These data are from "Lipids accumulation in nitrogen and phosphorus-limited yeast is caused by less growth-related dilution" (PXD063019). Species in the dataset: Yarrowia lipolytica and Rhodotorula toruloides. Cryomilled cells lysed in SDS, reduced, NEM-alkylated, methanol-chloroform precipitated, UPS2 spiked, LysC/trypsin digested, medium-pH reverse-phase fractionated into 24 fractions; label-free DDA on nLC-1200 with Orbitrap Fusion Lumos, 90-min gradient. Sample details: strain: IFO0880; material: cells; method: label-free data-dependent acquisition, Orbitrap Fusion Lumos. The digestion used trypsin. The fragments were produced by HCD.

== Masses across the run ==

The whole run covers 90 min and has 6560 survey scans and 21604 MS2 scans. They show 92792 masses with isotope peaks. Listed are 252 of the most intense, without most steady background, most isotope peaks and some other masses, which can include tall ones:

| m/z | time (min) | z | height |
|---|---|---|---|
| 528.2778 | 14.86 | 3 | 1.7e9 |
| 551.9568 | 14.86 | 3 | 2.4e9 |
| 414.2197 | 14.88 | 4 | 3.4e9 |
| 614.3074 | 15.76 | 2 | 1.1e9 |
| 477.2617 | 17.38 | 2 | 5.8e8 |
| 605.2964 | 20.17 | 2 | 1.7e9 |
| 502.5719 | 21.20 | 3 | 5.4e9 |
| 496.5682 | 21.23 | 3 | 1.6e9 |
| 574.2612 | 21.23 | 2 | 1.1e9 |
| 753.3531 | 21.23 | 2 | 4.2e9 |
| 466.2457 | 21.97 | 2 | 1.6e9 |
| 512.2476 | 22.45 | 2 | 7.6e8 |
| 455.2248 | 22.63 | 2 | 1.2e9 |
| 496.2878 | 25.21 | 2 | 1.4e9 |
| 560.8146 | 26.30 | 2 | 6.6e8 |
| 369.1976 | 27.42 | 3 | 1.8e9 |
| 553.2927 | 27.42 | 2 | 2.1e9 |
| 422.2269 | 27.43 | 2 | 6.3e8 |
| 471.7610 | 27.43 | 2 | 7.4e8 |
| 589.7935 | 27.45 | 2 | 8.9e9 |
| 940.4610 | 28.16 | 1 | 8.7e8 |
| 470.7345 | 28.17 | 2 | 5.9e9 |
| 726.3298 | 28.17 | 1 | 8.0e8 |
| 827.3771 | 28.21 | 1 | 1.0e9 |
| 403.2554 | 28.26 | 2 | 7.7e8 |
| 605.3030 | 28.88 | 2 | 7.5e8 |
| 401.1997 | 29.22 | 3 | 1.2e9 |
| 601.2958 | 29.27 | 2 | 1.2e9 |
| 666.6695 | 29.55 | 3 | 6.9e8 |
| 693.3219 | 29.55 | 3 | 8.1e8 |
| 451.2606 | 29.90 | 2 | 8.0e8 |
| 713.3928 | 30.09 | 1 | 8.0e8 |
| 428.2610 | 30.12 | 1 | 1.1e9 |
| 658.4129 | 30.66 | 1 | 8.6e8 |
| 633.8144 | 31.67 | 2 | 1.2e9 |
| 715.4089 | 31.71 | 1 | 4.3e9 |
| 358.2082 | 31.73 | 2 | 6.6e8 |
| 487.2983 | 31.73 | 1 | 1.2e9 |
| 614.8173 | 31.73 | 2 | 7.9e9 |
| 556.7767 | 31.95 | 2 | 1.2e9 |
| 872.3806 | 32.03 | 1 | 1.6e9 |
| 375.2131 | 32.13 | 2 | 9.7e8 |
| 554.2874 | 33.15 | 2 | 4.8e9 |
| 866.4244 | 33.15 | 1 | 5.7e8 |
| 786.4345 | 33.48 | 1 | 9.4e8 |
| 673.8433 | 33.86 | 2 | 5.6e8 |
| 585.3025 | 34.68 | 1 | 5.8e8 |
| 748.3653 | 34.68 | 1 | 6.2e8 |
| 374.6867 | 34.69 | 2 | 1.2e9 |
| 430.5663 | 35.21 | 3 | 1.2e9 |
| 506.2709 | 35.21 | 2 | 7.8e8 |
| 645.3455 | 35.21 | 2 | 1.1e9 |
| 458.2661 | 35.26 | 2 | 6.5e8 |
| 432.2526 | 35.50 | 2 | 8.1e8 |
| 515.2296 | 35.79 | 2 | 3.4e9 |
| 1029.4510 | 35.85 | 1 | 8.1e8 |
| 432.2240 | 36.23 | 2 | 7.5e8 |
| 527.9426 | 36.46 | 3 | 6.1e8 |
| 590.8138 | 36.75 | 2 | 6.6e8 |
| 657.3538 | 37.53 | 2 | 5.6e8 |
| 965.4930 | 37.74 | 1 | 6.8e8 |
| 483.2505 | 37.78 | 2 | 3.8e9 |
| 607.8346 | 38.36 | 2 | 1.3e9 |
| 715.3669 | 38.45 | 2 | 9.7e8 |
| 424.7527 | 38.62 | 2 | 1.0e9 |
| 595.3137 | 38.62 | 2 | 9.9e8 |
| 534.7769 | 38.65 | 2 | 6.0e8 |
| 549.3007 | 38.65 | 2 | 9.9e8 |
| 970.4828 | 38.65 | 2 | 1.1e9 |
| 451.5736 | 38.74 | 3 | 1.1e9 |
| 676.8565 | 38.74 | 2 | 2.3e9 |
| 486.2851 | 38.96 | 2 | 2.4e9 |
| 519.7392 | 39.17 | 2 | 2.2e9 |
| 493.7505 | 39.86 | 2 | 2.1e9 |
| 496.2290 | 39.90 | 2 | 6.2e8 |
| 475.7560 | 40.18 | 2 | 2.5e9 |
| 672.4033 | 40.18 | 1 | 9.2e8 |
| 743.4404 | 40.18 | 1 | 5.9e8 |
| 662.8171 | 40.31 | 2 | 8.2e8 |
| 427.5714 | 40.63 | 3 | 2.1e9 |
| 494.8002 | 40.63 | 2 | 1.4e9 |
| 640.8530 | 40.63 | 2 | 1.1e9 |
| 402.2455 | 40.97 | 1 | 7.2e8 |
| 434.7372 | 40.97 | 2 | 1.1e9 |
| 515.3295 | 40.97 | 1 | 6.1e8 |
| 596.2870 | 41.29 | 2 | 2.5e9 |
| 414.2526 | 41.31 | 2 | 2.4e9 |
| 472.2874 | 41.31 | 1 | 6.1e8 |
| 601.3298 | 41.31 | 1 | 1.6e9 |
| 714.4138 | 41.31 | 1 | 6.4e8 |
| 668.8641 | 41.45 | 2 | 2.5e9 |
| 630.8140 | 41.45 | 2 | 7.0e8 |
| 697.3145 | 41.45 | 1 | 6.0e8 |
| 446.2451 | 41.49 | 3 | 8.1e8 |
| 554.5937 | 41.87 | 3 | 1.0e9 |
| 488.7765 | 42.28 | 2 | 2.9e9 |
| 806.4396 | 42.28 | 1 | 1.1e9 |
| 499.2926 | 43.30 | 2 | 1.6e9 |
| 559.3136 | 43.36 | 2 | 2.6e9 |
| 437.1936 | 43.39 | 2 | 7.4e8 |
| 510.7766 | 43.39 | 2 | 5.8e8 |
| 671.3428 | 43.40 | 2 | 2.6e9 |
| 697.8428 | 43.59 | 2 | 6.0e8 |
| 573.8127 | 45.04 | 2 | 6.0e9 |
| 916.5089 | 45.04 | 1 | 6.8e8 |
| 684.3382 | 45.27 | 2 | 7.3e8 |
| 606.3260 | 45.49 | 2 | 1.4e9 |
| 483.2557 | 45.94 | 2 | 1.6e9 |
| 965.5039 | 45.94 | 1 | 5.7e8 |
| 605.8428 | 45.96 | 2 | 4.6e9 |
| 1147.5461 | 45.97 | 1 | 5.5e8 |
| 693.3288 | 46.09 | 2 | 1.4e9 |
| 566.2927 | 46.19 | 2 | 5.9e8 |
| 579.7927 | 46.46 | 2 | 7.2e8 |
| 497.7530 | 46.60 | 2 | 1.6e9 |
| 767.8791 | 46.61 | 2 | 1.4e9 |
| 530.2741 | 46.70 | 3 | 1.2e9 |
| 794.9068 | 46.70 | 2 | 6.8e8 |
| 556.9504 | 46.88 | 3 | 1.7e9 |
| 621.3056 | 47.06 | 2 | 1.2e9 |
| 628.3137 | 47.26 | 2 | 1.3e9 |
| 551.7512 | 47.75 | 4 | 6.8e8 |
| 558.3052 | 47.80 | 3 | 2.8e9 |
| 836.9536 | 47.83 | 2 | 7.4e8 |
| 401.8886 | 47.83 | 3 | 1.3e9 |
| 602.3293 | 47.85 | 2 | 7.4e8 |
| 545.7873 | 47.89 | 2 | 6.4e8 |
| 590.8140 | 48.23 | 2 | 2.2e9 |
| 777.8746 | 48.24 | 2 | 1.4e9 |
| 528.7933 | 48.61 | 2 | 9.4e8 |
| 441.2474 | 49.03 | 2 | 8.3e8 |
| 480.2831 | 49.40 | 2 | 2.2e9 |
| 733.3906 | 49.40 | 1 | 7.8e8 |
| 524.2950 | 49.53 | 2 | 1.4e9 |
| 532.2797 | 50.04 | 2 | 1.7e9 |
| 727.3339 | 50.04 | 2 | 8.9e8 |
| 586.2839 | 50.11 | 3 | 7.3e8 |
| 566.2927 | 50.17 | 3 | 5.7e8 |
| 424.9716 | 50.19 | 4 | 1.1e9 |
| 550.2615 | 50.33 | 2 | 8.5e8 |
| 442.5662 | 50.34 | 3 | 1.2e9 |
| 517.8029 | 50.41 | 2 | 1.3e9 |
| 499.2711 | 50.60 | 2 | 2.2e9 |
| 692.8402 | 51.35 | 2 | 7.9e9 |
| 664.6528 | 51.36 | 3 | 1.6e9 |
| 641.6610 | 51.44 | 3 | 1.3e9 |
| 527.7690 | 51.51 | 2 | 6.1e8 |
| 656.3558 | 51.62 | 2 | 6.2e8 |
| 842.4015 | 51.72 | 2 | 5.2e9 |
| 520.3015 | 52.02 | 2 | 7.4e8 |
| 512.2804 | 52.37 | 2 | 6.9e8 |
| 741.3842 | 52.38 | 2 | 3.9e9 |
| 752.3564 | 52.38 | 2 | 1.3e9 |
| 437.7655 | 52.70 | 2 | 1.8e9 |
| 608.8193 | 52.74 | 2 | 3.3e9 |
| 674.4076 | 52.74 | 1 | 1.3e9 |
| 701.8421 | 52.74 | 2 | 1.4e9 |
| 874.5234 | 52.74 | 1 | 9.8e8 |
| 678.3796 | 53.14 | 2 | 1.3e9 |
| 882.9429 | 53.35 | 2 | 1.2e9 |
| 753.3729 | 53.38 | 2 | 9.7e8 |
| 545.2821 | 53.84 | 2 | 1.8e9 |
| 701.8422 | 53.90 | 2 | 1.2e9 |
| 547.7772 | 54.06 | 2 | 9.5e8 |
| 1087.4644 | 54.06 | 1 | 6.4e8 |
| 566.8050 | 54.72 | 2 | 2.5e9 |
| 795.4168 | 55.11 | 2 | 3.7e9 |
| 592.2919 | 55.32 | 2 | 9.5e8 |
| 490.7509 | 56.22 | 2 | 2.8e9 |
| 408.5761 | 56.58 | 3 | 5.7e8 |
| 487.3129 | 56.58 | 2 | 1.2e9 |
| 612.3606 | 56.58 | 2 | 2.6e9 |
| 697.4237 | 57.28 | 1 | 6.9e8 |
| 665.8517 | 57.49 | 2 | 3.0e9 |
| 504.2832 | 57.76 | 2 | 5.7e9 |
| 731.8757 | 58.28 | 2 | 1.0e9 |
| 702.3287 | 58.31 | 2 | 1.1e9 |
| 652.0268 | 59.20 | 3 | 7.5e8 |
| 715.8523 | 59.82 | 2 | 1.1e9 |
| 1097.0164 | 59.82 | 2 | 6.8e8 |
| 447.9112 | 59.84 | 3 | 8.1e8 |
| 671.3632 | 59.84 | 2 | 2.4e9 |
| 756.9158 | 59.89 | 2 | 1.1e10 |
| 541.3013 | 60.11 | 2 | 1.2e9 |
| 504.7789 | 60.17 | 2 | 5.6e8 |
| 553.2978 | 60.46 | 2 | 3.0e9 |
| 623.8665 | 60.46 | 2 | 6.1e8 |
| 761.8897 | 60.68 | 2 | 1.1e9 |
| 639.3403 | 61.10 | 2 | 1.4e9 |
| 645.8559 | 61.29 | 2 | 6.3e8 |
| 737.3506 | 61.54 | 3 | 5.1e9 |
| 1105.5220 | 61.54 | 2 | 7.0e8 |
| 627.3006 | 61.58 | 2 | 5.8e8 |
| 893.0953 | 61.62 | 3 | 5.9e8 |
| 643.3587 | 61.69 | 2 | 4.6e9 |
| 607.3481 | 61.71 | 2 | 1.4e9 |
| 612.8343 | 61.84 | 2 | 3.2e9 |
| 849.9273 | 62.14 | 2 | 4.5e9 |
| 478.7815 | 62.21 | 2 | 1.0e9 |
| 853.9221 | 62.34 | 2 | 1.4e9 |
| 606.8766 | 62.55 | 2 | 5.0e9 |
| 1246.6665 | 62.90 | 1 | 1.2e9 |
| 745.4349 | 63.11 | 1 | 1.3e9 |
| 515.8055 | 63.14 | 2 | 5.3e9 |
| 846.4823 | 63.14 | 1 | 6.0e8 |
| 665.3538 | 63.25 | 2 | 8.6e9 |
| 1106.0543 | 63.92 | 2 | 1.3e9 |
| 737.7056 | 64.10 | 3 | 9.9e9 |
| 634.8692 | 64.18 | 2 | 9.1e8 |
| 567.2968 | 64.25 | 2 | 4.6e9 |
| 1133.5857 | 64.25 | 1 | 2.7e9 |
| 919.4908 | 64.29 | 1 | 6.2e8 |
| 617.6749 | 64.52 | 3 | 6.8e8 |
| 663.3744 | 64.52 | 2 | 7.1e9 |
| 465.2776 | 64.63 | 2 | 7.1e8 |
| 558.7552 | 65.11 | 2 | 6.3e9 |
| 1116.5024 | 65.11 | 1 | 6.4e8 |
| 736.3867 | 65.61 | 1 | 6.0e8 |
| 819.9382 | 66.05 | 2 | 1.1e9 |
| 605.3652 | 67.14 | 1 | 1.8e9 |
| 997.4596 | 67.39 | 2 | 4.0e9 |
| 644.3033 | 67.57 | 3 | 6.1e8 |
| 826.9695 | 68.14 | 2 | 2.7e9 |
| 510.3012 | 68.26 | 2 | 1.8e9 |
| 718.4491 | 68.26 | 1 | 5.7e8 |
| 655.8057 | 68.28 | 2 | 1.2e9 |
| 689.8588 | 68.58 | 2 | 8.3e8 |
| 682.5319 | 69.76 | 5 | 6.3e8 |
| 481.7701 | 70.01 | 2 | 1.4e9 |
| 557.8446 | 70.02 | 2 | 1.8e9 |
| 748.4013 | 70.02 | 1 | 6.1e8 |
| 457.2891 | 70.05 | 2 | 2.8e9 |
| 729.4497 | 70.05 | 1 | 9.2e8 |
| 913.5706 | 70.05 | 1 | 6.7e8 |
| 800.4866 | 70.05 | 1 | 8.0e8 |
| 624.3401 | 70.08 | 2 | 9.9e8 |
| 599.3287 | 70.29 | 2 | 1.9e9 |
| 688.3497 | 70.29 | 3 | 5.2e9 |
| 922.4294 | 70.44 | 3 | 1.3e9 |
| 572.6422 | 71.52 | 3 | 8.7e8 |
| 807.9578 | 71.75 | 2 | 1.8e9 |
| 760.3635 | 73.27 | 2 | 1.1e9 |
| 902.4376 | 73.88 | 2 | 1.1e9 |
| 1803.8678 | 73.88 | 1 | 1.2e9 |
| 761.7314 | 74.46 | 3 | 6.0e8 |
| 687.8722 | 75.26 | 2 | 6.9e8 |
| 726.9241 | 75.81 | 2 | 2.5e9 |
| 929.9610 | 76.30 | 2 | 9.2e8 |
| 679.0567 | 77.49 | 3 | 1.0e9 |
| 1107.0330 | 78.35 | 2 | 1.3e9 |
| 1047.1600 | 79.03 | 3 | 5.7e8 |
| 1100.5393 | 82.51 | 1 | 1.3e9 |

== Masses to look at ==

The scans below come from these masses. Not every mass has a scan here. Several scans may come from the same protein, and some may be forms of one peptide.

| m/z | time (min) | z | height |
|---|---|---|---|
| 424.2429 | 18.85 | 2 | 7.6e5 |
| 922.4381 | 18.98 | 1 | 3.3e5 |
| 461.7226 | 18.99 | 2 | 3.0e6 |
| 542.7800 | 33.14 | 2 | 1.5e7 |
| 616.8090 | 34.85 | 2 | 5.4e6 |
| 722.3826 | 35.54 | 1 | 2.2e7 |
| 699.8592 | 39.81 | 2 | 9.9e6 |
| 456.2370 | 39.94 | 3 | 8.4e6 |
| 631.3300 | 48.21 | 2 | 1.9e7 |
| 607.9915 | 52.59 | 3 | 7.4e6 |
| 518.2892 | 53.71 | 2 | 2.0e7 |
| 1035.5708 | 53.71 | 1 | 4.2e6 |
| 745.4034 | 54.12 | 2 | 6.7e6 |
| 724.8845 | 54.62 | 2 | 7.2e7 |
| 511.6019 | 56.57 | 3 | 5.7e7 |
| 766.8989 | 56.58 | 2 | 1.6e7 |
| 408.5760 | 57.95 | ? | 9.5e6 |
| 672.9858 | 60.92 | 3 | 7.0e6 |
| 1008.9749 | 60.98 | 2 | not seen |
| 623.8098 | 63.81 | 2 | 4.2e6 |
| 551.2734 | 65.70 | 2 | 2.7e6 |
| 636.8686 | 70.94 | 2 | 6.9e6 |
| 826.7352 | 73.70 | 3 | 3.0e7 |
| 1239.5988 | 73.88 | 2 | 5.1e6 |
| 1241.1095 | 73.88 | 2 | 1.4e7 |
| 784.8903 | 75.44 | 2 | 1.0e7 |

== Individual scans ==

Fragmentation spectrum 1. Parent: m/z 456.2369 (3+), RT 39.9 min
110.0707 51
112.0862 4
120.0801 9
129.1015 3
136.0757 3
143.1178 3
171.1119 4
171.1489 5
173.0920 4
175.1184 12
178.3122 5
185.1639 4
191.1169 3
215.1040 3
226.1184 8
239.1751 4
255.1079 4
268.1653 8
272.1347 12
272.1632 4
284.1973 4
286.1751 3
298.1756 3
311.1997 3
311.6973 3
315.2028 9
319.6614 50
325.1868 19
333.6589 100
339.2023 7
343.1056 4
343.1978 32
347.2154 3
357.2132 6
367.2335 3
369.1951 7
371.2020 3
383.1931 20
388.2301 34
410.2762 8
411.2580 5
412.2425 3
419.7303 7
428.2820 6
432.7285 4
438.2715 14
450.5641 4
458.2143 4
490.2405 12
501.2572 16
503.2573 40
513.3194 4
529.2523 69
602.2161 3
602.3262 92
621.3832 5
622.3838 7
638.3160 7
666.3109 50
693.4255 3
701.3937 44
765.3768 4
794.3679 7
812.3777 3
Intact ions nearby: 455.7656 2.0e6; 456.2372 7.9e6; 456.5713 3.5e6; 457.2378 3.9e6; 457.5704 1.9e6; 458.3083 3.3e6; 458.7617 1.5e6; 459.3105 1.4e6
Possible identities:
- RDWAHVVDVNR	high, 99%
Interpreted peaks:
  175.1184 y1
  388.2301 y3
  503.2573 y4
  602.3262 y5
  701.3937 y6
  419.7303 y7^2+
  272.1347 b2
  458.2143 b3
  529.2523 b4
  666.3109 b5
  333.6589 b5^2+
  765.3768 b6
  383.1931 b6^2+
  432.7285 b7^2+
  490.2405 b8^2+
  371.2020 y3-NH3
  255.1079 b2-NH3
  501.2572 a4
  638.3160 a5
  450.5641 precursor-NH3^3+
  215.1040 int. VD
  110.0707 H immonium
  112.0862 R-NH3 immonium

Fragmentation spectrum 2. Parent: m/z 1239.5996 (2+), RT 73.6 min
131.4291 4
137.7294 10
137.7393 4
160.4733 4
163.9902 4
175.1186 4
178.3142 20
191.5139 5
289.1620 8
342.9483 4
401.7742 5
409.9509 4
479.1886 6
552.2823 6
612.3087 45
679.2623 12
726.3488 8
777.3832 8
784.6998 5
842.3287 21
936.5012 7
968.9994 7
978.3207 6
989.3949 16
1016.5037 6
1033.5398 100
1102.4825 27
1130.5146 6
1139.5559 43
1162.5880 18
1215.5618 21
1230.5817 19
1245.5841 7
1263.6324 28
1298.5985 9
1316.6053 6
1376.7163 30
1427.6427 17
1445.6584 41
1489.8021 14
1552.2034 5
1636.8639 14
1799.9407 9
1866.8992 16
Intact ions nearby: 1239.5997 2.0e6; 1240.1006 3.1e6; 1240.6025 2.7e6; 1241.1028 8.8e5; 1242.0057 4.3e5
Possible identities:
- AEPEDHYFLLTEPPLNPPENR	high, 99%
Interpreted peaks:
  175.1186 y1
  289.1620 y2
  612.3087 y5
  726.3488 y6
  936.5012 y8
  1033.5398 y9
  1162.5880 y10
  1263.6324 y11
  1376.7163 y12
  1489.8021 y13
  1636.8639 y14
  1799.9407 y15
  968.9994 y16^2+
  1139.5559 y19^2+
  679.2623 b6
  842.3287 b7
  989.3949 b8
  1102.4825 b9
  1215.5618 b10
  1316.6053 b11
  1445.6584 b12
  1866.8992 b16
  1016.5037 y9-NH3
  1298.5985 b11-H2O
  1427.6427 b12-H2O
  1230.5817 precursor-H2O^2+
  479.1886 int. PEDH

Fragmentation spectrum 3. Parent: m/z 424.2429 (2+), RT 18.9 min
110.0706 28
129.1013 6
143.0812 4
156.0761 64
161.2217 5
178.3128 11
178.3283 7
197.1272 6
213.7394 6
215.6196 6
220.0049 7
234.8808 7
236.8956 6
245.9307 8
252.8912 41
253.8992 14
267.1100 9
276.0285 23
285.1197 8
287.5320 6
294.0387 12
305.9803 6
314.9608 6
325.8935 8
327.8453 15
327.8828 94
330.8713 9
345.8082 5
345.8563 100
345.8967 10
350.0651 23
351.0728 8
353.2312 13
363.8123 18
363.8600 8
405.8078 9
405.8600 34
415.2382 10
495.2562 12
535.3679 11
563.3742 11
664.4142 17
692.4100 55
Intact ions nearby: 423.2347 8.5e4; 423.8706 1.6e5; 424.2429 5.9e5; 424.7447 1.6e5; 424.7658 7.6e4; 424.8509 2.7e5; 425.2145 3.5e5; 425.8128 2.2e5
Possible identities:
- RPVPLEH	medium, 80%
Interpreted peaks:
  156.0761 y1
  285.1197 y2
  495.2562 y4
  353.2312 b3
  563.3742 b5
  692.4100 b6
  267.1100 y2-H2O
  664.4142 a6
  415.2382 precursor-H2O^2+
  110.0706 H immonium

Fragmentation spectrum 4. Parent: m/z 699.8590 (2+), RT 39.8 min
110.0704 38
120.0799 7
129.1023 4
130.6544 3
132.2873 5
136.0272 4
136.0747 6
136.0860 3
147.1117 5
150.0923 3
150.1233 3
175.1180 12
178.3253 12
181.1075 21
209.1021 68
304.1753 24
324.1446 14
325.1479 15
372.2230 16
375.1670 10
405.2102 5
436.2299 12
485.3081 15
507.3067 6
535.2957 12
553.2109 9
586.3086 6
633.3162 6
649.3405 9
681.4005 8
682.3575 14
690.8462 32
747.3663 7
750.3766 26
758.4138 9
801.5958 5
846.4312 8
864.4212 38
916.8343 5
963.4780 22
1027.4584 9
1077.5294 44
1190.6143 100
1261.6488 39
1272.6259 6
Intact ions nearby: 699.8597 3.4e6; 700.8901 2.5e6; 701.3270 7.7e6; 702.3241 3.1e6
Possible identities:
- HALNVNPTFTER	high, 99%
Interpreted peaks:
  175.1180 y1
  405.2102 y3
  750.3766 y6
  864.4212 y7
  963.4780 y8
  1077.5294 y9
  1190.6143 y10
  1261.6488 y11
  209.1021 b2
  436.2299 b4
  535.2957 b5
  649.3405 b6
  304.1753 b3-H2O
  181.1075 a2
  690.8462 precursor-H2O^2+
  110.0704 H immonium
  120.0799 F immonium

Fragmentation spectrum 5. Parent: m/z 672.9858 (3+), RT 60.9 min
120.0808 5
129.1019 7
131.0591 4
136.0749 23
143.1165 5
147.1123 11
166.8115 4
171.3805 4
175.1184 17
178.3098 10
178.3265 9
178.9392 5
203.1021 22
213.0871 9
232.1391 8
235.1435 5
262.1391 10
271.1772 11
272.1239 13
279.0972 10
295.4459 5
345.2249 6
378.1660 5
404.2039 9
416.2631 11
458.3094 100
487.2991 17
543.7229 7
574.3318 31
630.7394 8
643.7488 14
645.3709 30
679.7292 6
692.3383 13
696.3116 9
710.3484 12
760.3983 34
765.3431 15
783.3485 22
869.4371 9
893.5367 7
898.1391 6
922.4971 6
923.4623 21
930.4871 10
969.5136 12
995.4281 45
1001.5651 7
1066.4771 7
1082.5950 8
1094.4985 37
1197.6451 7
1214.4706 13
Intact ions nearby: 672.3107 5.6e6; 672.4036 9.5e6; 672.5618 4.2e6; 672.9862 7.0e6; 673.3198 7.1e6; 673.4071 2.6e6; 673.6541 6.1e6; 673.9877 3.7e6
Possible identities:
- DLHAQMSPDVYDASAALGR	high, 99%
Interpreted peaks:
  175.1184 y1
  232.1391 y2
  345.2249 y3
  416.2631 y4
  487.2991 y5
  574.3318 y6
  645.3709 y7
  760.3983 y8
  923.4623 y9
  696.3116 b6
  783.3485 b7
  995.4281 b9
  1094.4985 b10
  765.3431 b7-H2O
  213.0871 int. PD
  279.0972 int. YD
  378.1660 int. DVY
  136.0749 Y immonium

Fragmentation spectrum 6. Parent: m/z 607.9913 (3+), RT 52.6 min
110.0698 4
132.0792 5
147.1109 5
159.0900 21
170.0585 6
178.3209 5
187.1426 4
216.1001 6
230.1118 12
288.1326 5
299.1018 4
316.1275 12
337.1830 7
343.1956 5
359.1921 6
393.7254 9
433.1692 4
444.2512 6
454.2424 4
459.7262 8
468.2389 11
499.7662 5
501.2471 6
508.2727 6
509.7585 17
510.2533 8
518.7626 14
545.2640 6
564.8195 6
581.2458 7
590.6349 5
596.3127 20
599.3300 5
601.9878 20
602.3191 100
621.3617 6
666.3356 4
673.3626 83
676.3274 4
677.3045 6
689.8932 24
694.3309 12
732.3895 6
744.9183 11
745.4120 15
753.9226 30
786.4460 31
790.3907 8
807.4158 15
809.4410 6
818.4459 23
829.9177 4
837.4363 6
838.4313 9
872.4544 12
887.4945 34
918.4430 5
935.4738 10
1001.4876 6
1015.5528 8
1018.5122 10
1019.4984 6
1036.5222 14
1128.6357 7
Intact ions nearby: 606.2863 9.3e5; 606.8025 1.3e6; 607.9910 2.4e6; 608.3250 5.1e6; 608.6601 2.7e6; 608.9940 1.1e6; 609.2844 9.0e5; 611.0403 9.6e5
Possible identities:
- WEQHILQTLASRPDK	high, 99%
Interpreted peaks:
  147.1109 y1
  359.1921 y3
  602.3191 y5
  673.3626 y6
  337.1830 y6^2+
  786.4460 y7
  393.7254 y7^2+
  887.4945 y8
  444.2512 y8^2+
  1015.5528 y9
  1128.6357 y10
  564.8195 y10^2+
  621.3617 y11^2+
  689.8932 y12^2+
  753.9226 y13^2+
  818.4459 y14^2+
  316.1275 b2
  581.2458 b4
  694.3309 b5
  807.4158 b6
  935.4738 b7
  468.2389 b7^2+
  1036.5222 b8
  518.7626 b8^2+
  732.3895 b12^2+
  838.4313 b14^2+
  499.7662 y9-NH3^2+
  744.9183 y13-H2O^2+
  745.4120 y13-NH3^2+
  809.4410 y14-H2O^2+
  676.3274 b5-H2O
  677.3045 b5-NH3
  790.3907 b6-NH3
  918.4430 b7-NH3
  459.7262 b7-NH3^2+
  1018.5122 b8-H2O
  1019.4984 b8-NH3
  509.7585 b8-H2O^2+
  510.2533 b8-NH3^2+
  829.9177 b14-NH3^2+
  288.1326 a2
  666.3356 a5
  601.9878 precursor-H2O^3+
  230.1118 int. QT
  343.1956 int. LQT
  110.0698 H immonium
  159.0900 W immonium

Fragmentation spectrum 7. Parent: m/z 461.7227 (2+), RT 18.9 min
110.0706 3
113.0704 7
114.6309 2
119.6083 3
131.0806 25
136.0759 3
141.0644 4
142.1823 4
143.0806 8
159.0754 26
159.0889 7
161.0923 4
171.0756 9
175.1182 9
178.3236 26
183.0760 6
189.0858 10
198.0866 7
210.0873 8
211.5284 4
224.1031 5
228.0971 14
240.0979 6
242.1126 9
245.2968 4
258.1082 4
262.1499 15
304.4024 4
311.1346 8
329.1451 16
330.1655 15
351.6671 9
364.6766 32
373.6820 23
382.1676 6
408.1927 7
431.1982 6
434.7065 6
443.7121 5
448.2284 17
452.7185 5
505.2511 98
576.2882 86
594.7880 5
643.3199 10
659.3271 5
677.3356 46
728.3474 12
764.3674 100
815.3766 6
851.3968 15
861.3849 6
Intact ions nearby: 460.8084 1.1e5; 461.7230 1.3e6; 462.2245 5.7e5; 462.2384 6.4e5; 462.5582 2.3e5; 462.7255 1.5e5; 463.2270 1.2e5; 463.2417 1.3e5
Possible identities:
- ASSTAGWSR	high, 99%
Interpreted peaks:
  175.1182 y1
  262.1499 y2
  448.2284 y3
  505.2511 y4
  576.2882 y5
  677.3356 y6
  764.3674 y7
  851.3968 y8
  159.0754 b2
  431.1982 y3-NH3
  659.3271 y6-H2O
  330.1655 y6-H2O^2+
  373.6820 y7-H2O^2+
  141.0644 b2-H2O
  228.0971 b3-H2O
  329.1451 b4-H2O
  131.0806 a2
  452.7185 precursor-H2O^2+
  161.0923 int. ST-CO
  171.0756 int. ST-H2O
  189.0858 int. ST
  159.0889 W immonium

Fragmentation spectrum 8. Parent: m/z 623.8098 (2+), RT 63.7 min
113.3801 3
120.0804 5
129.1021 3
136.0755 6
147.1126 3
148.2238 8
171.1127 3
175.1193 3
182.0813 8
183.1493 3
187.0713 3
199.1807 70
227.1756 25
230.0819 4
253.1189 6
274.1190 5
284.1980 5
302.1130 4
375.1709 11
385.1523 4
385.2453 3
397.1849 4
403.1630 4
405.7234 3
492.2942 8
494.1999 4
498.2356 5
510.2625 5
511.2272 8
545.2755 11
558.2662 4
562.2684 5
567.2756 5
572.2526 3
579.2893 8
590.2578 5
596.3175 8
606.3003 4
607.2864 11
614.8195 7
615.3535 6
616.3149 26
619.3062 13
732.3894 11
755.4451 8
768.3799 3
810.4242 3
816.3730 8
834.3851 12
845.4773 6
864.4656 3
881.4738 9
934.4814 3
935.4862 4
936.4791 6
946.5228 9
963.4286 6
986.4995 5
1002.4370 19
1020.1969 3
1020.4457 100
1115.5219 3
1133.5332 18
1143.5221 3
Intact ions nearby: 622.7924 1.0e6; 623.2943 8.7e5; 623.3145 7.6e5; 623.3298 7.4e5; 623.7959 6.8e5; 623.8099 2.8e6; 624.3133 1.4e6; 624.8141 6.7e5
Possible identities:
- LLGEW(diox)AGLC(nem)K	fairly high, 90%
Interpreted peaks:
  147.1126 y1
  375.1709 y2
  545.2755 y4
  616.3149 y5
  834.3851 y6
  963.4286 y7
  1020.4457 y8
  1133.5332 y9
  567.2756 y9^2+
  227.1756 b2
  284.1980 b3
  129.1021 y1-H2O
  1002.4370 y8-H2O
  1115.5219 y9-H2O
  558.2662 y9-H2O^2+
  199.1807 a2
  171.1127 int. LG
  187.0713 int. GE

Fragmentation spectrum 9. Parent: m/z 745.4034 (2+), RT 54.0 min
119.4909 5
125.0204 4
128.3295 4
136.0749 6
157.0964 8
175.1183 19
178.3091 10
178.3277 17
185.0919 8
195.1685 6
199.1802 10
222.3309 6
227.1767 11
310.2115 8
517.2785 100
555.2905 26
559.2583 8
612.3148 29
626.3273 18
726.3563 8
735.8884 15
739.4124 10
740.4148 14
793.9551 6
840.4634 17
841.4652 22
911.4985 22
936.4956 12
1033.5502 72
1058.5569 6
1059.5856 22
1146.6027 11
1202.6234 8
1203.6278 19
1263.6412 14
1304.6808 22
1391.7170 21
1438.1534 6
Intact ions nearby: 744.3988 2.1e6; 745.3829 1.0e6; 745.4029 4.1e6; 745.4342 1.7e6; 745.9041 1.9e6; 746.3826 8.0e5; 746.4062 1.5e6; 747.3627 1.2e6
Against scan 2, this peptide measures about 988.39 Da lighter. Recurring here: scan 2's y1, y5, y6, y8, y9 and y11. Moved by the same mass: scan 2's b10 to 227.1767 (b2 here).
Possible identities:
- LLTEPPLNPPENR	high, 99%
Interpreted peaks:
  175.1183 y1
  612.3148 y5
  726.3563 y6
  936.4956 y8
  1033.5502 y9
  517.2785 y9^2+
  1263.6412 y11
  227.1767 b2
  310.2115 b3-H2O
  199.1802 a2

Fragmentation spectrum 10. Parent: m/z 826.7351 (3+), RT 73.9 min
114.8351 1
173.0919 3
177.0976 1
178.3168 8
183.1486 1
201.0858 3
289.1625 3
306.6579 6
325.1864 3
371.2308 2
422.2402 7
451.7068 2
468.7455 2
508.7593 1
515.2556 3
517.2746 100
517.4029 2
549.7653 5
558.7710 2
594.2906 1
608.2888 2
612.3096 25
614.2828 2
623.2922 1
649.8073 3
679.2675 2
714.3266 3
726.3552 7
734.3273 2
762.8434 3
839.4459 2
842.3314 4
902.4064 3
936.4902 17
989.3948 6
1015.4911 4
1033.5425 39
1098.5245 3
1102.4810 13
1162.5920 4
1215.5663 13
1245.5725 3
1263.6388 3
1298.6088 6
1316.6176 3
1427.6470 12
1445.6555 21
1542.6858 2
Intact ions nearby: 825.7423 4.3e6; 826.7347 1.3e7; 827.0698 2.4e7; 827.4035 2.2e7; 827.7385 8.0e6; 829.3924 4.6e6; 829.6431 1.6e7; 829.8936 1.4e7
The same neutral mass as scan 2, in a different charge state and at about the same time. The peaks in common include that scan's b12, y2, y5, y6, y8, y9, y10 and y11.
Possible identities:
- AEPEDHYFLLTEPPLNPPENR	high, 99%
Interpreted peaks:
  289.1625 y2
  515.2556 y4
  612.3096 y5
  306.6579 y5^2+
  726.3552 y6
  839.4459 y7
  936.4902 y8
  468.7455 y8^2+
  1033.5425 y9
  517.2746 y9^2+
  1162.5920 y10
  1263.6388 y11
  201.0858 b2
  679.2675 b6
  842.3314 b7
  989.3948 b8
  1102.4810 b9
  1215.5663 b10
  608.2888 b10^2+
  1316.6176 b11
  1445.6555 b12
  594.2906 y5-H2O
  508.7593 y9-NH3^2+
  1298.6088 b11-H2O
  649.8073 b11-H2O^2+
  1427.6470 b12-H2O
  714.3266 b12-H2O^2+
  762.8434 b13-H2O^2+
  173.0919 a2
  325.1864 int. PLN
  422.2402 int. PPLN

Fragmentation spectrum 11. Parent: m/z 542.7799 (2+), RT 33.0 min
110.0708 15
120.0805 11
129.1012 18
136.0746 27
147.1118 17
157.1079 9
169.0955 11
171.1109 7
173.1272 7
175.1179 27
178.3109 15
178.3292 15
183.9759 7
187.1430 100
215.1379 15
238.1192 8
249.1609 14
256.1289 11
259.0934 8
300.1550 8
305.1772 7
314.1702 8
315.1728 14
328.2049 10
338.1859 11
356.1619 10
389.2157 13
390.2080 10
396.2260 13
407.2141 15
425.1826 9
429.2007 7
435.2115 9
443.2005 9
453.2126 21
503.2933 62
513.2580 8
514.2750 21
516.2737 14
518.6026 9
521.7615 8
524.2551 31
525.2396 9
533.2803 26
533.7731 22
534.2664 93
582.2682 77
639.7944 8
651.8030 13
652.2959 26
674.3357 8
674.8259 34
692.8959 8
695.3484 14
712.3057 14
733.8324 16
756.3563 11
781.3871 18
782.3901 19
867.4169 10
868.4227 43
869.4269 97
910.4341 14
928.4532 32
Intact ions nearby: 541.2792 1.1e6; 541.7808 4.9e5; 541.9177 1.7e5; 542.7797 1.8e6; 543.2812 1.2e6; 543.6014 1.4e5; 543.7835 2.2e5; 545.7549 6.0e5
Possible identities:
- RFYDLSQR	fairly high, 85%
Interpreted peaks:
  175.1179 y1
  390.2080 y3
  503.2933 y4
  781.3871 y6
  928.4532 y7
  582.2682 b4
  695.3484 b5
  782.3901 b6
  910.4341 b7
  157.1079 y1-H2O
  533.7731 precursor-H2O^2+
  534.2664 precursor-NH3^2+
  120.0805 F immonium
  136.0746 Y immonium

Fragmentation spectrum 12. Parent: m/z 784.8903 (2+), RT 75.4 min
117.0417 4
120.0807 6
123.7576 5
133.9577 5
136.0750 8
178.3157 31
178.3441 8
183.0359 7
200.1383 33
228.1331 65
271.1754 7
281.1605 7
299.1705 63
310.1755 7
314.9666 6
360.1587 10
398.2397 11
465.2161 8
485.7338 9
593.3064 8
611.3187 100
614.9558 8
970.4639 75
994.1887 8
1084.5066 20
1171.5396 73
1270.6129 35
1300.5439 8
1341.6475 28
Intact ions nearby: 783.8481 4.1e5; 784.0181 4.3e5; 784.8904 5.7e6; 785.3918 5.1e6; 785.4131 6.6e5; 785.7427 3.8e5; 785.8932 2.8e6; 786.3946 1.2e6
Possible identities:
- NLAVSNPFDPGFYK	high, 99%
Interpreted peaks:
  310.1755 y2
  611.3187 y5
  970.4639 y8
  485.7338 y8^2+
  1084.5066 y9
  1171.5396 y10
  1270.6129 y11
  1341.6475 y12
  228.1331 b2
  299.1705 b3
  398.2397 b4
  281.1605 b3-H2O
  200.1383 a2
  271.1754 a3
  465.2161 int. PGFY
  120.0807 F immonium
  136.0750 Y immonium

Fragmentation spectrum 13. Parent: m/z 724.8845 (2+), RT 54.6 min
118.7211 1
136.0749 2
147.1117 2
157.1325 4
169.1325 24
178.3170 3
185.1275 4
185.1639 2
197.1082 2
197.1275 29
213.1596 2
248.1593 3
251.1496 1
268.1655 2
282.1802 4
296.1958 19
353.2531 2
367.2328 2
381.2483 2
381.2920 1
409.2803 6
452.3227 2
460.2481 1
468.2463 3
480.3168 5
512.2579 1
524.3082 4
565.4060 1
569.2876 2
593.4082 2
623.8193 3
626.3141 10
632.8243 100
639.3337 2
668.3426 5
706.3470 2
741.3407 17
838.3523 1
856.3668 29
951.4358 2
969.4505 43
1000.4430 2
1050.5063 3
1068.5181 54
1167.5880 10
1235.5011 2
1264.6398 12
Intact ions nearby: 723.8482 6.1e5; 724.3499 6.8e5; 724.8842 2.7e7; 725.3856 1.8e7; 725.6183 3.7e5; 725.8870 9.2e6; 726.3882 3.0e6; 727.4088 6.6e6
Possible identities:
- LAPVVLDN(deam)GTGYTK	high, 99%
Interpreted peaks:
  147.1117 y1
  248.1593 y2
  468.2463 y4
  569.2876 y5
  626.3141 y6
  741.3407 y7
  856.3668 y8
  969.4505 y9
  1068.5181 y10
  1167.5880 y11
  1264.6398 y12
  632.8243 y12^2+
  668.3426 y13^2+
  185.1275 b2
  282.1802 b3
  381.2483 b4
  480.3168 b5
  838.3523 y8-H2O
  951.4358 y9-H2O
  1050.5063 y10-H2O
  623.8193 y12-H2O^2+
  157.1325 a2
  353.2531 a4
  452.3227 a5
  169.1325 int. PV-CO
  185.1639 int. VL-CO
  197.1275 int. PV
  213.1596 int. VL
  268.1655 int. APV
  296.1958 int. PVV
  367.2328 int. APVV
  409.2803 int. PVVL
  524.3082 int. PVVLD
  639.3337 int. PVVLDN(deam)
  136.0749 Y immonium

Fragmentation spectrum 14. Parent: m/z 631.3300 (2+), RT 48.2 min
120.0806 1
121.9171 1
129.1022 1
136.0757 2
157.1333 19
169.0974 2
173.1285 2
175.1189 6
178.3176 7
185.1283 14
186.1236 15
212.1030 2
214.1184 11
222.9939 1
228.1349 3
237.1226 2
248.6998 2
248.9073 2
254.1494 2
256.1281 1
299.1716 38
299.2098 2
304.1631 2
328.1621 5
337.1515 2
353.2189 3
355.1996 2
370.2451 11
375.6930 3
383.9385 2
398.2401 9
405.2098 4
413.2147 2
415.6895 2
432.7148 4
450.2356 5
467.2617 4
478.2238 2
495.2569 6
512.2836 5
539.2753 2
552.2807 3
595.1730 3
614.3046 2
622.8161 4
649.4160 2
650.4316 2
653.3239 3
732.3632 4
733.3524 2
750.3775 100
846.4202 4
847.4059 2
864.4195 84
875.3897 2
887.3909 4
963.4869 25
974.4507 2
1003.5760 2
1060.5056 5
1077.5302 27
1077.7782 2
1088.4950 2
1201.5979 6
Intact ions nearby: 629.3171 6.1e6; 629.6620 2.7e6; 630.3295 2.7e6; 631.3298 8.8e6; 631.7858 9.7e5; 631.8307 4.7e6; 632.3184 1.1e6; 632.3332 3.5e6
Relative to scan 4, this peptide measures about 137.06 Da lighter. Recurring here: scan 4's y1, y3, y6, y7, y8 and y9. Shifted by that mass: that scan's b4 to 299.1716 (b3 here), b5 to 398.2401 (b4 here), b6 to 512.2836 (b5 here).
Possible identities:
- ALNVNPTFTER	high, 99%
Interpreted peaks:
  175.1189 y1
  304.1631 y2
  405.2098 y3
  552.2807 y4
  653.3239 y5
  750.3775 y6
  375.6930 y6^2+
  864.4195 y7
  432.7148 y7^2+
  963.4869 y8
  1077.5302 y9
  539.2753 y9^2+
  185.1283 b2
  299.1716 b3
  398.2401 b4
  512.2836 b5
  732.3632 y6-H2O
  733.3524 y6-NH3
  1060.5056 y9-NH3
  495.2569 b5-NH3
  157.1333 a2
  370.2451 a4
  622.8161 precursor-NH3^2+
  186.1236 int. NV-CO
  212.1030 int. NP
  214.1184 int. NV
  228.1349 int. LN
  328.1621 int. NVN
  120.0806 F immonium

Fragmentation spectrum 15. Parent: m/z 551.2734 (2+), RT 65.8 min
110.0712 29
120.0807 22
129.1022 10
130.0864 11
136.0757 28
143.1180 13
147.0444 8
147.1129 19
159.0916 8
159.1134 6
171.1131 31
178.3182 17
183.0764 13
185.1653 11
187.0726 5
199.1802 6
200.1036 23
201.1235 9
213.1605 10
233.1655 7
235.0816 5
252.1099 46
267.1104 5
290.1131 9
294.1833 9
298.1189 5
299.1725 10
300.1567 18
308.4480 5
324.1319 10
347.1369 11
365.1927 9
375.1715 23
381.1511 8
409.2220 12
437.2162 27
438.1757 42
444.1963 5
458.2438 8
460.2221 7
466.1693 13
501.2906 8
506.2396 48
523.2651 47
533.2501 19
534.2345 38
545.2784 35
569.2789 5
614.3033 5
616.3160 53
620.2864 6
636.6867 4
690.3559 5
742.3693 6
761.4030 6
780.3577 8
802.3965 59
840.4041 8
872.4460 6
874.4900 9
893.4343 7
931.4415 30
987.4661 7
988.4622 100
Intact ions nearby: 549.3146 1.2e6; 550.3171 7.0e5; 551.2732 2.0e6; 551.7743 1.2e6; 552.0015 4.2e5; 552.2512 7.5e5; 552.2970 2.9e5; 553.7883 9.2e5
Relative to scan 8, the neutral mass is about 145.07 Da lighter. Recurring here: scan 8's y1, y2, y4 and y5. Moved by the same mass: that scan's y9 to 988.4622 (y8 here).
Possible identities:
- LGEWAGLC(nem)K	high, 99%
Interpreted peaks:
  147.1129 y1
  375.1715 y2
  545.2784 y4
  616.3160 y5
  802.3965 y6
  931.4415 y7
  988.4622 y8
  171.1131 b2
  300.1567 b3
  614.3033 b6
  129.1022 y1-H2O
  130.0864 y1-NH3
  143.1180 a2
  159.0916 W immonium

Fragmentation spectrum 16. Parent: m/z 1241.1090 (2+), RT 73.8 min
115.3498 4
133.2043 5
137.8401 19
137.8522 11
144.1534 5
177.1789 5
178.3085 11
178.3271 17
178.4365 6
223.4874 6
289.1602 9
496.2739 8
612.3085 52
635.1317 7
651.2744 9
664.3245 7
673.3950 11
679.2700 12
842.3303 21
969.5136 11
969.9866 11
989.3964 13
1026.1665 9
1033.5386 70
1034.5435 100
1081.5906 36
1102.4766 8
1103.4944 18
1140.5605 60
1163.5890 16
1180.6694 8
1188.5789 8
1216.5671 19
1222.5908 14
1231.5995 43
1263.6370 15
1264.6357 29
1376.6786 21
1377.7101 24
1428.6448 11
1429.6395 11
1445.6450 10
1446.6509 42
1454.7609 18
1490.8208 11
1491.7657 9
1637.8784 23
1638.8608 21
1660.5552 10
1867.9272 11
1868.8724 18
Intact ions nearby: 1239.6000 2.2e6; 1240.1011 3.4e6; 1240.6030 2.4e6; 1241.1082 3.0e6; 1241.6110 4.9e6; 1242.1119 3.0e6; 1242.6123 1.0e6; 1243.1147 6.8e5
Possible identities:
- AEPEDHYFLLTEPPLNPPENR with an M+3 precursor	fairly high, 90%
Interpreted peaks:
  289.1602 y2
  612.3085 y5
  1033.5386 y9
  1263.6370 y11
  679.2700 b6
  842.3303 b7
  989.3964 b8
  1102.4766 b9
  1445.6450 b12
  651.2744 a6
  1034.5435 y9 M+1
  1264.6357 y11 M+1
  1446.6509 b12 M+1

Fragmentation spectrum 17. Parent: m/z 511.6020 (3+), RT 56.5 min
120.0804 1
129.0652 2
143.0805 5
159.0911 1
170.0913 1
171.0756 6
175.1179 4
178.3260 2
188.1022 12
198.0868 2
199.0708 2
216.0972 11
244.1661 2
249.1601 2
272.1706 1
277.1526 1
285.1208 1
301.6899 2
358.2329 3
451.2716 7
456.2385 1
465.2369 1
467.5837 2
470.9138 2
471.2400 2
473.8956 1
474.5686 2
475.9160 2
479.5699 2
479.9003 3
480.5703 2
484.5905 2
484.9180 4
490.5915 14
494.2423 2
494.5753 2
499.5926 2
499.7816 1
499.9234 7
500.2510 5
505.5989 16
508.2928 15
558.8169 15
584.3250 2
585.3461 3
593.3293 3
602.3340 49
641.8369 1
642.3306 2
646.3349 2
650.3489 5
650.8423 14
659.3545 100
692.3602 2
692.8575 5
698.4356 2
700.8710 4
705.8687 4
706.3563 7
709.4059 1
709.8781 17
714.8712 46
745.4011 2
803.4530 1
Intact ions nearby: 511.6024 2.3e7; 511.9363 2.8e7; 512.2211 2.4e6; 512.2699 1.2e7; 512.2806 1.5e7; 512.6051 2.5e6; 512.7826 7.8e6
Possible identities:
- NTNSTNWLSALRR	high, 99%
Interpreted peaks:
  175.1179 y1
  301.6899 y5^2+
  358.2329 y6^2+
  451.2716 y7^2+
  508.2928 y8^2+
  558.8169 y9^2+
  602.3340 y10^2+
  659.3545 y11^2+
  709.8781 y12^2+
  216.0972 b2
  585.3461 y5-NH3
  698.4356 y6-NH3
  499.7816 y8-NH3^2+
  593.3293 y10-H2O^2+
  650.3489 y11-H2O^2+
  650.8423 y11-NH3^2+
  700.8710 y12-H2O^2+
  198.0868 b2-H2O
  199.0708 b2-NH3
  188.1022 a2
  505.5989 precursor-H2O^3+
  159.0911 W immonium

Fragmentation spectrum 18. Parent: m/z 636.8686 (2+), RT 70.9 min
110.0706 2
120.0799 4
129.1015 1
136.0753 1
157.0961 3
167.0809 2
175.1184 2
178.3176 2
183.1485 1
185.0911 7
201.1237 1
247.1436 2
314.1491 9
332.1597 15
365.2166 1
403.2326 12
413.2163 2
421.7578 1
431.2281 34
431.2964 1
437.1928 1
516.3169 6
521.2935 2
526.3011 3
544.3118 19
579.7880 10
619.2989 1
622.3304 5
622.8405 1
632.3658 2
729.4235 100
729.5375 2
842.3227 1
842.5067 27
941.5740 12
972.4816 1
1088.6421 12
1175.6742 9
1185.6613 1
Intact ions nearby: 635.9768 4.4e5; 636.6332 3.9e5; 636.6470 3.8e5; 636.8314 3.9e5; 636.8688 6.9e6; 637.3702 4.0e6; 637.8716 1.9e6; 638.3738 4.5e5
Possible identities:
- PSFVIPTAIATR	high, 99%
Interpreted peaks:
  175.1184 y1
  632.3658 y6
  729.4235 y7
  365.2166 y7^2+
  842.5067 y8
  421.7578 y8^2+
  941.5740 y9
  1088.6421 y10
  1175.6742 y11
  185.0911 b2
  332.1597 b3
  431.2281 b4
  544.3118 b5
  167.0809 b2-H2O
  314.1491 b3-H2O
  413.2163 b4-H2O
  526.3011 b5-H2O
  157.0961 a2
  403.2326 a4
  516.3169 a5
  247.1436 int. FV
  120.0799 F immonium

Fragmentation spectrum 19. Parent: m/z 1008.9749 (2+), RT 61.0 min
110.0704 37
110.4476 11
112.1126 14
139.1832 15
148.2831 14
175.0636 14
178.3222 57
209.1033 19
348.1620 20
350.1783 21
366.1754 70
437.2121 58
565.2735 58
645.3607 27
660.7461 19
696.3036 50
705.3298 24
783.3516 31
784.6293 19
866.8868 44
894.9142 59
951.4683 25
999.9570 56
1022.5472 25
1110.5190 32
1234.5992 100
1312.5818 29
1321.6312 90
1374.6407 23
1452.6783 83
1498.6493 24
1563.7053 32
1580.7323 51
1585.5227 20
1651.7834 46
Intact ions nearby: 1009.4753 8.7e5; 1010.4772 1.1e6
The same neutral mass as scan 5, at another charge and at about the same time. The peaks in common include that scan's b6, b7 and y7.
Possible identities:
- DLHAQMSPDVYDASAALGR	fairly high, 90%
Interpreted peaks:
  645.3607 y7
  1234.5992 y12
  1321.6312 y13
  1452.6783 y14
  1580.7323 y15
  1651.7834 y16
  894.9142 y17^2+
  951.4683 y18^2+
  366.1754 b3
  437.2121 b4
  565.2735 b5
  696.3036 b6
  783.3516 b7
  1563.7053 y15-NH3
  348.1620 b3-H2O
  999.9570 precursor-H2O^2+
  209.1033 int. HA
  110.0704 H immonium

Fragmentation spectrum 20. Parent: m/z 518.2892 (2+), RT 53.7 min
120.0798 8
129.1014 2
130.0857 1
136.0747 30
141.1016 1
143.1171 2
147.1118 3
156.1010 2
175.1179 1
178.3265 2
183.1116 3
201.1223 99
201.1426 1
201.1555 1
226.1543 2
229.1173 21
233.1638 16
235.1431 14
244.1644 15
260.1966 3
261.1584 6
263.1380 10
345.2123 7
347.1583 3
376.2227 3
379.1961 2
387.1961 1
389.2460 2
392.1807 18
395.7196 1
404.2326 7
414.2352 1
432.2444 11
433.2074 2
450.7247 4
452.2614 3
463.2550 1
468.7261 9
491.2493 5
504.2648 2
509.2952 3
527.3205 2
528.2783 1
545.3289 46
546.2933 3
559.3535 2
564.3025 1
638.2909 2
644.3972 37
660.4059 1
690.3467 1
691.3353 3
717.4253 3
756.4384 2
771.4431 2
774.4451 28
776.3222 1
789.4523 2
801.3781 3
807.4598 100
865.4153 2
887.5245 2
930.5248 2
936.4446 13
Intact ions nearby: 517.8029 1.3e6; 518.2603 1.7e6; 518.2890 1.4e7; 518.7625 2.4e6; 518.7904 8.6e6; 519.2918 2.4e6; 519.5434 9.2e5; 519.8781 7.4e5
Possible identities:
- DIYVISTPK	high, 99%
Interpreted peaks:
  147.1118 y1
  244.1644 y2
  345.2123 y3
  432.2444 y4
  545.3289 y5
  644.3972 y6
  807.4598 y7
  404.2326 y7^2+
  229.1173 b2
  392.1807 b3
  491.2493 b4
  129.1014 y1-H2O
  130.0857 y1-NH3
  226.1543 y2-H2O
  414.2352 y4-H2O
  527.3205 y5-H2O
  789.4523 y7-H2O
  395.7196 y7-NH3^2+
  452.2614 y8-NH3^2+
  201.1223 a2
  463.2550 a4
  235.1431 int. YV-CO
  263.1380 int. YV
  376.2227 int. IYV
  136.0747 Y immonium

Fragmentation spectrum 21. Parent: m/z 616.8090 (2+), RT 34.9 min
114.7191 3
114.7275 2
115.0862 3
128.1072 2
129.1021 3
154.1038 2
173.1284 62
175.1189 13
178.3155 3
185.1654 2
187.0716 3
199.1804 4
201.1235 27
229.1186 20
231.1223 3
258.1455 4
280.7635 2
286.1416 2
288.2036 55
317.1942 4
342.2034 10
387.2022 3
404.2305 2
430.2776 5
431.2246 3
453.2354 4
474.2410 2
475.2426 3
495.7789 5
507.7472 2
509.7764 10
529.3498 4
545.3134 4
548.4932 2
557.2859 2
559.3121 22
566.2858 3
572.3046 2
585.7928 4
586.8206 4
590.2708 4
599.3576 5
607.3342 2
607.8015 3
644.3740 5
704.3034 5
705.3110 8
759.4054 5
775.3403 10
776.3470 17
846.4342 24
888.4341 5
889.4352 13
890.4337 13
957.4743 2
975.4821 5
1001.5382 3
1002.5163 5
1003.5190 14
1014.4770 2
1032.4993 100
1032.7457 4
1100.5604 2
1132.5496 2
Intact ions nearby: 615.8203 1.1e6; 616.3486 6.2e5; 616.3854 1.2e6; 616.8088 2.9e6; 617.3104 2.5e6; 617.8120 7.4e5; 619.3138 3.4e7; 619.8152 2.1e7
Possible identities:
- TVGESDDVIAAR	high, 99%
Interpreted peaks:
  175.1189 y1
  317.1942 y3
  430.2776 y4
  529.3498 y5
  644.3740 y6
  759.4054 y7
  846.4342 y8
  975.4821 y9
  1032.4993 y10
  566.2858 y11^2+
  201.1235 b2
  258.1455 b3
  957.4743 y9-H2O
  1014.4770 y10-H2O
  507.7472 y10-H2O^2+
  557.2859 y11-H2O^2+
  173.1284 a2
  607.8015 precursor-H2O^2+
  187.0716 int. GE
  286.1416 int. VGE

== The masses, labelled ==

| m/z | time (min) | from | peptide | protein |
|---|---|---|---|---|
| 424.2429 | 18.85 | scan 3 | RPVPLEH (uncertain) | Translation repressor (A0A0K3CAM2), if the peptide is right |
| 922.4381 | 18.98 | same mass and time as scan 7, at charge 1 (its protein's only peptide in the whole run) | ASSTAGWSR | BY PROTMAP: gi|472584191|gb|EMS21797.1| RNA-binding protein [Rhodosporidium toruloides NP11] (A0A0K3CL48) (rests on one peptide) |
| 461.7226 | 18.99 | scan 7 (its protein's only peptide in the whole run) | ASSTAGWSR | BY PROTMAP: gi|472584191|gb|EMS21797.1| RNA-binding protein [Rhodosporidium toruloides NP11] (A0A0K3CL48) (rests on one peptide) |
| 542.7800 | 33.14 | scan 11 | RFYDLSQR | Translation repressor (A0A0K3CAM2) |
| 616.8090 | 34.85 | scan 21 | TVGESDDVIAAR | BY PROTMAP: gi|472581643|gb|EMS19371.1| zinc finger, PHD-type protein [Rhodosporidium toruloides NP11] (A0A0K3CKU7) |
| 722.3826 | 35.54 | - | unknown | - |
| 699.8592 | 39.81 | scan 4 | HALNVNPTFTER | Putative TfdA family taurine dioxygenase (A0A0K3CV70) |
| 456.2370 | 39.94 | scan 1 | RDWAHVVDVNR | Translation repressor (A0A0K3CAM2) |
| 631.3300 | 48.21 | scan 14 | ALNVNPTFTER | Putative TfdA family taurine dioxygenase (A0A0K3CV70) |
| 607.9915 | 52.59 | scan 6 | WEQHILQTLASRPDK | phosphoinositide 5-phosphatase (A0A2T0A6Y6) |
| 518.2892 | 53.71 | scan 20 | DIYVISTPK | Translation repressor (A0A0K3CAM2) |
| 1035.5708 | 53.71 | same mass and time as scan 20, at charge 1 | DIYVISTPK | Translation repressor (A0A0K3CAM2) |
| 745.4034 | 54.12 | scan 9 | LLTEPPLNPPENR | Actin binding protein (A0A2T0A4S3) |
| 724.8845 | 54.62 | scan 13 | LAPVVLDN(deam)GTGYTK | Actin binding protein (A0A2T0A4S3) |
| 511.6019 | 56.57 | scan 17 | NTNSTNWLSALRR | BY PROTMAP: gi|472581643|gb|EMS19371.1| zinc finger, PHD-type protein [Rhodosporidium toruloides NP11] (A0A0K3CKU7) |
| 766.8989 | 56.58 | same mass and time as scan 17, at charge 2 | NTNSTNWLSALRR | BY PROTMAP: gi|472581643|gb|EMS19371.1| zinc finger, PHD-type protein [Rhodosporidium toruloides NP11] (A0A0K3CKU7) |
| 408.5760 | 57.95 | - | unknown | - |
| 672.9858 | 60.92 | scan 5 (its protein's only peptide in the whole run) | DLHAQMSPDVYDASAALGR | Uncharacterized protein (A0A0K3CMY3) (rests on one peptide) |
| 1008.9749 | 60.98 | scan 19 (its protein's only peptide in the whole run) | DLHAQMSPDVYDASAALGR | Uncharacterized protein (A0A0K3CMY3) (rests on one peptide) |
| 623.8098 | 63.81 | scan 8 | LLGEW(diox)AGLC(nem)K | 40S ribosomal protein S12 (A0A511KGH5) |
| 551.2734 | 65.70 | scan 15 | LGEWAGLC(nem)K | 40S ribosomal protein S12 (A0A511KGH5) |
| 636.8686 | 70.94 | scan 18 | PSFVIPTAIATR | Actin binding protein (A0A2T0A4S3) |
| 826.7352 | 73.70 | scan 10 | AEPEDHYFLLTEPPLNPPENR | Actin binding protein (A0A2T0A4S3) |
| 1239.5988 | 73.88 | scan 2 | AEPEDHYFLLTEPPLNPPENR | Actin binding protein (A0A2T0A4S3) |
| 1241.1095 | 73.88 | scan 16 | AEPEDHYFLLTEPPLNPPENR with an M+3 precursor | Actin binding protein (A0A2T0A4S3) |
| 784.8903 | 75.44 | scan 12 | NLAVSNPFDPGFYK | phosphoinositide 5-phosphatase (A0A2T0A6Y6) |

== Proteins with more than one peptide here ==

- Scans 1, 11 and 20: 3 peptides of Translation repressor (FGENESH: predicted gene_1.62, A0A0K3CAM2). These scans cover residues 266-276, 461-469 and 837-844 of its 1271 residues. Scan 3 may belong here too.
- Scans 2, 9, 10, 13, 16 and 18: 4 peptides of Actin binding protein (AAT19DRAFT_15764, A0A2T0A4S3). These scans cover residues 4-17, 26-37 and 118-138 of its 435 residues.
- Scans 4 and 14: 2 peptides of Putative TfdA family taurine dioxygenase (FGENESH: predicted gene_16.78, A0A0K3CV70). These scans cover residues 299-310 of its 398 residues.
- Scans 6 and 12: 2 peptides of phosphoinositide 5-phosphatase (AAT19DRAFT_15340, A0A2T0A6Y6). These scans cover residues 689-703 and 998-1011 of its 1153 residues.
- Scans 8 and 15: 2 peptides of 40S ribosomal protein S12 (Rt10032_c07g3032, A0A511KGH5). These scans cover residues 101-110 of its 194 residues.
- Scans 17 and 21: 2 peptides of BY PROTMAP: gi|472581643|gb|EMS19371.1| zinc finger, PHD-type protein [Rhodosporidium toruloides NP11] (FGENESH: predicted gene_9.509, A0A0K3CKU7). These scans cover residues 75-87 and 189-200 of its 971 residues.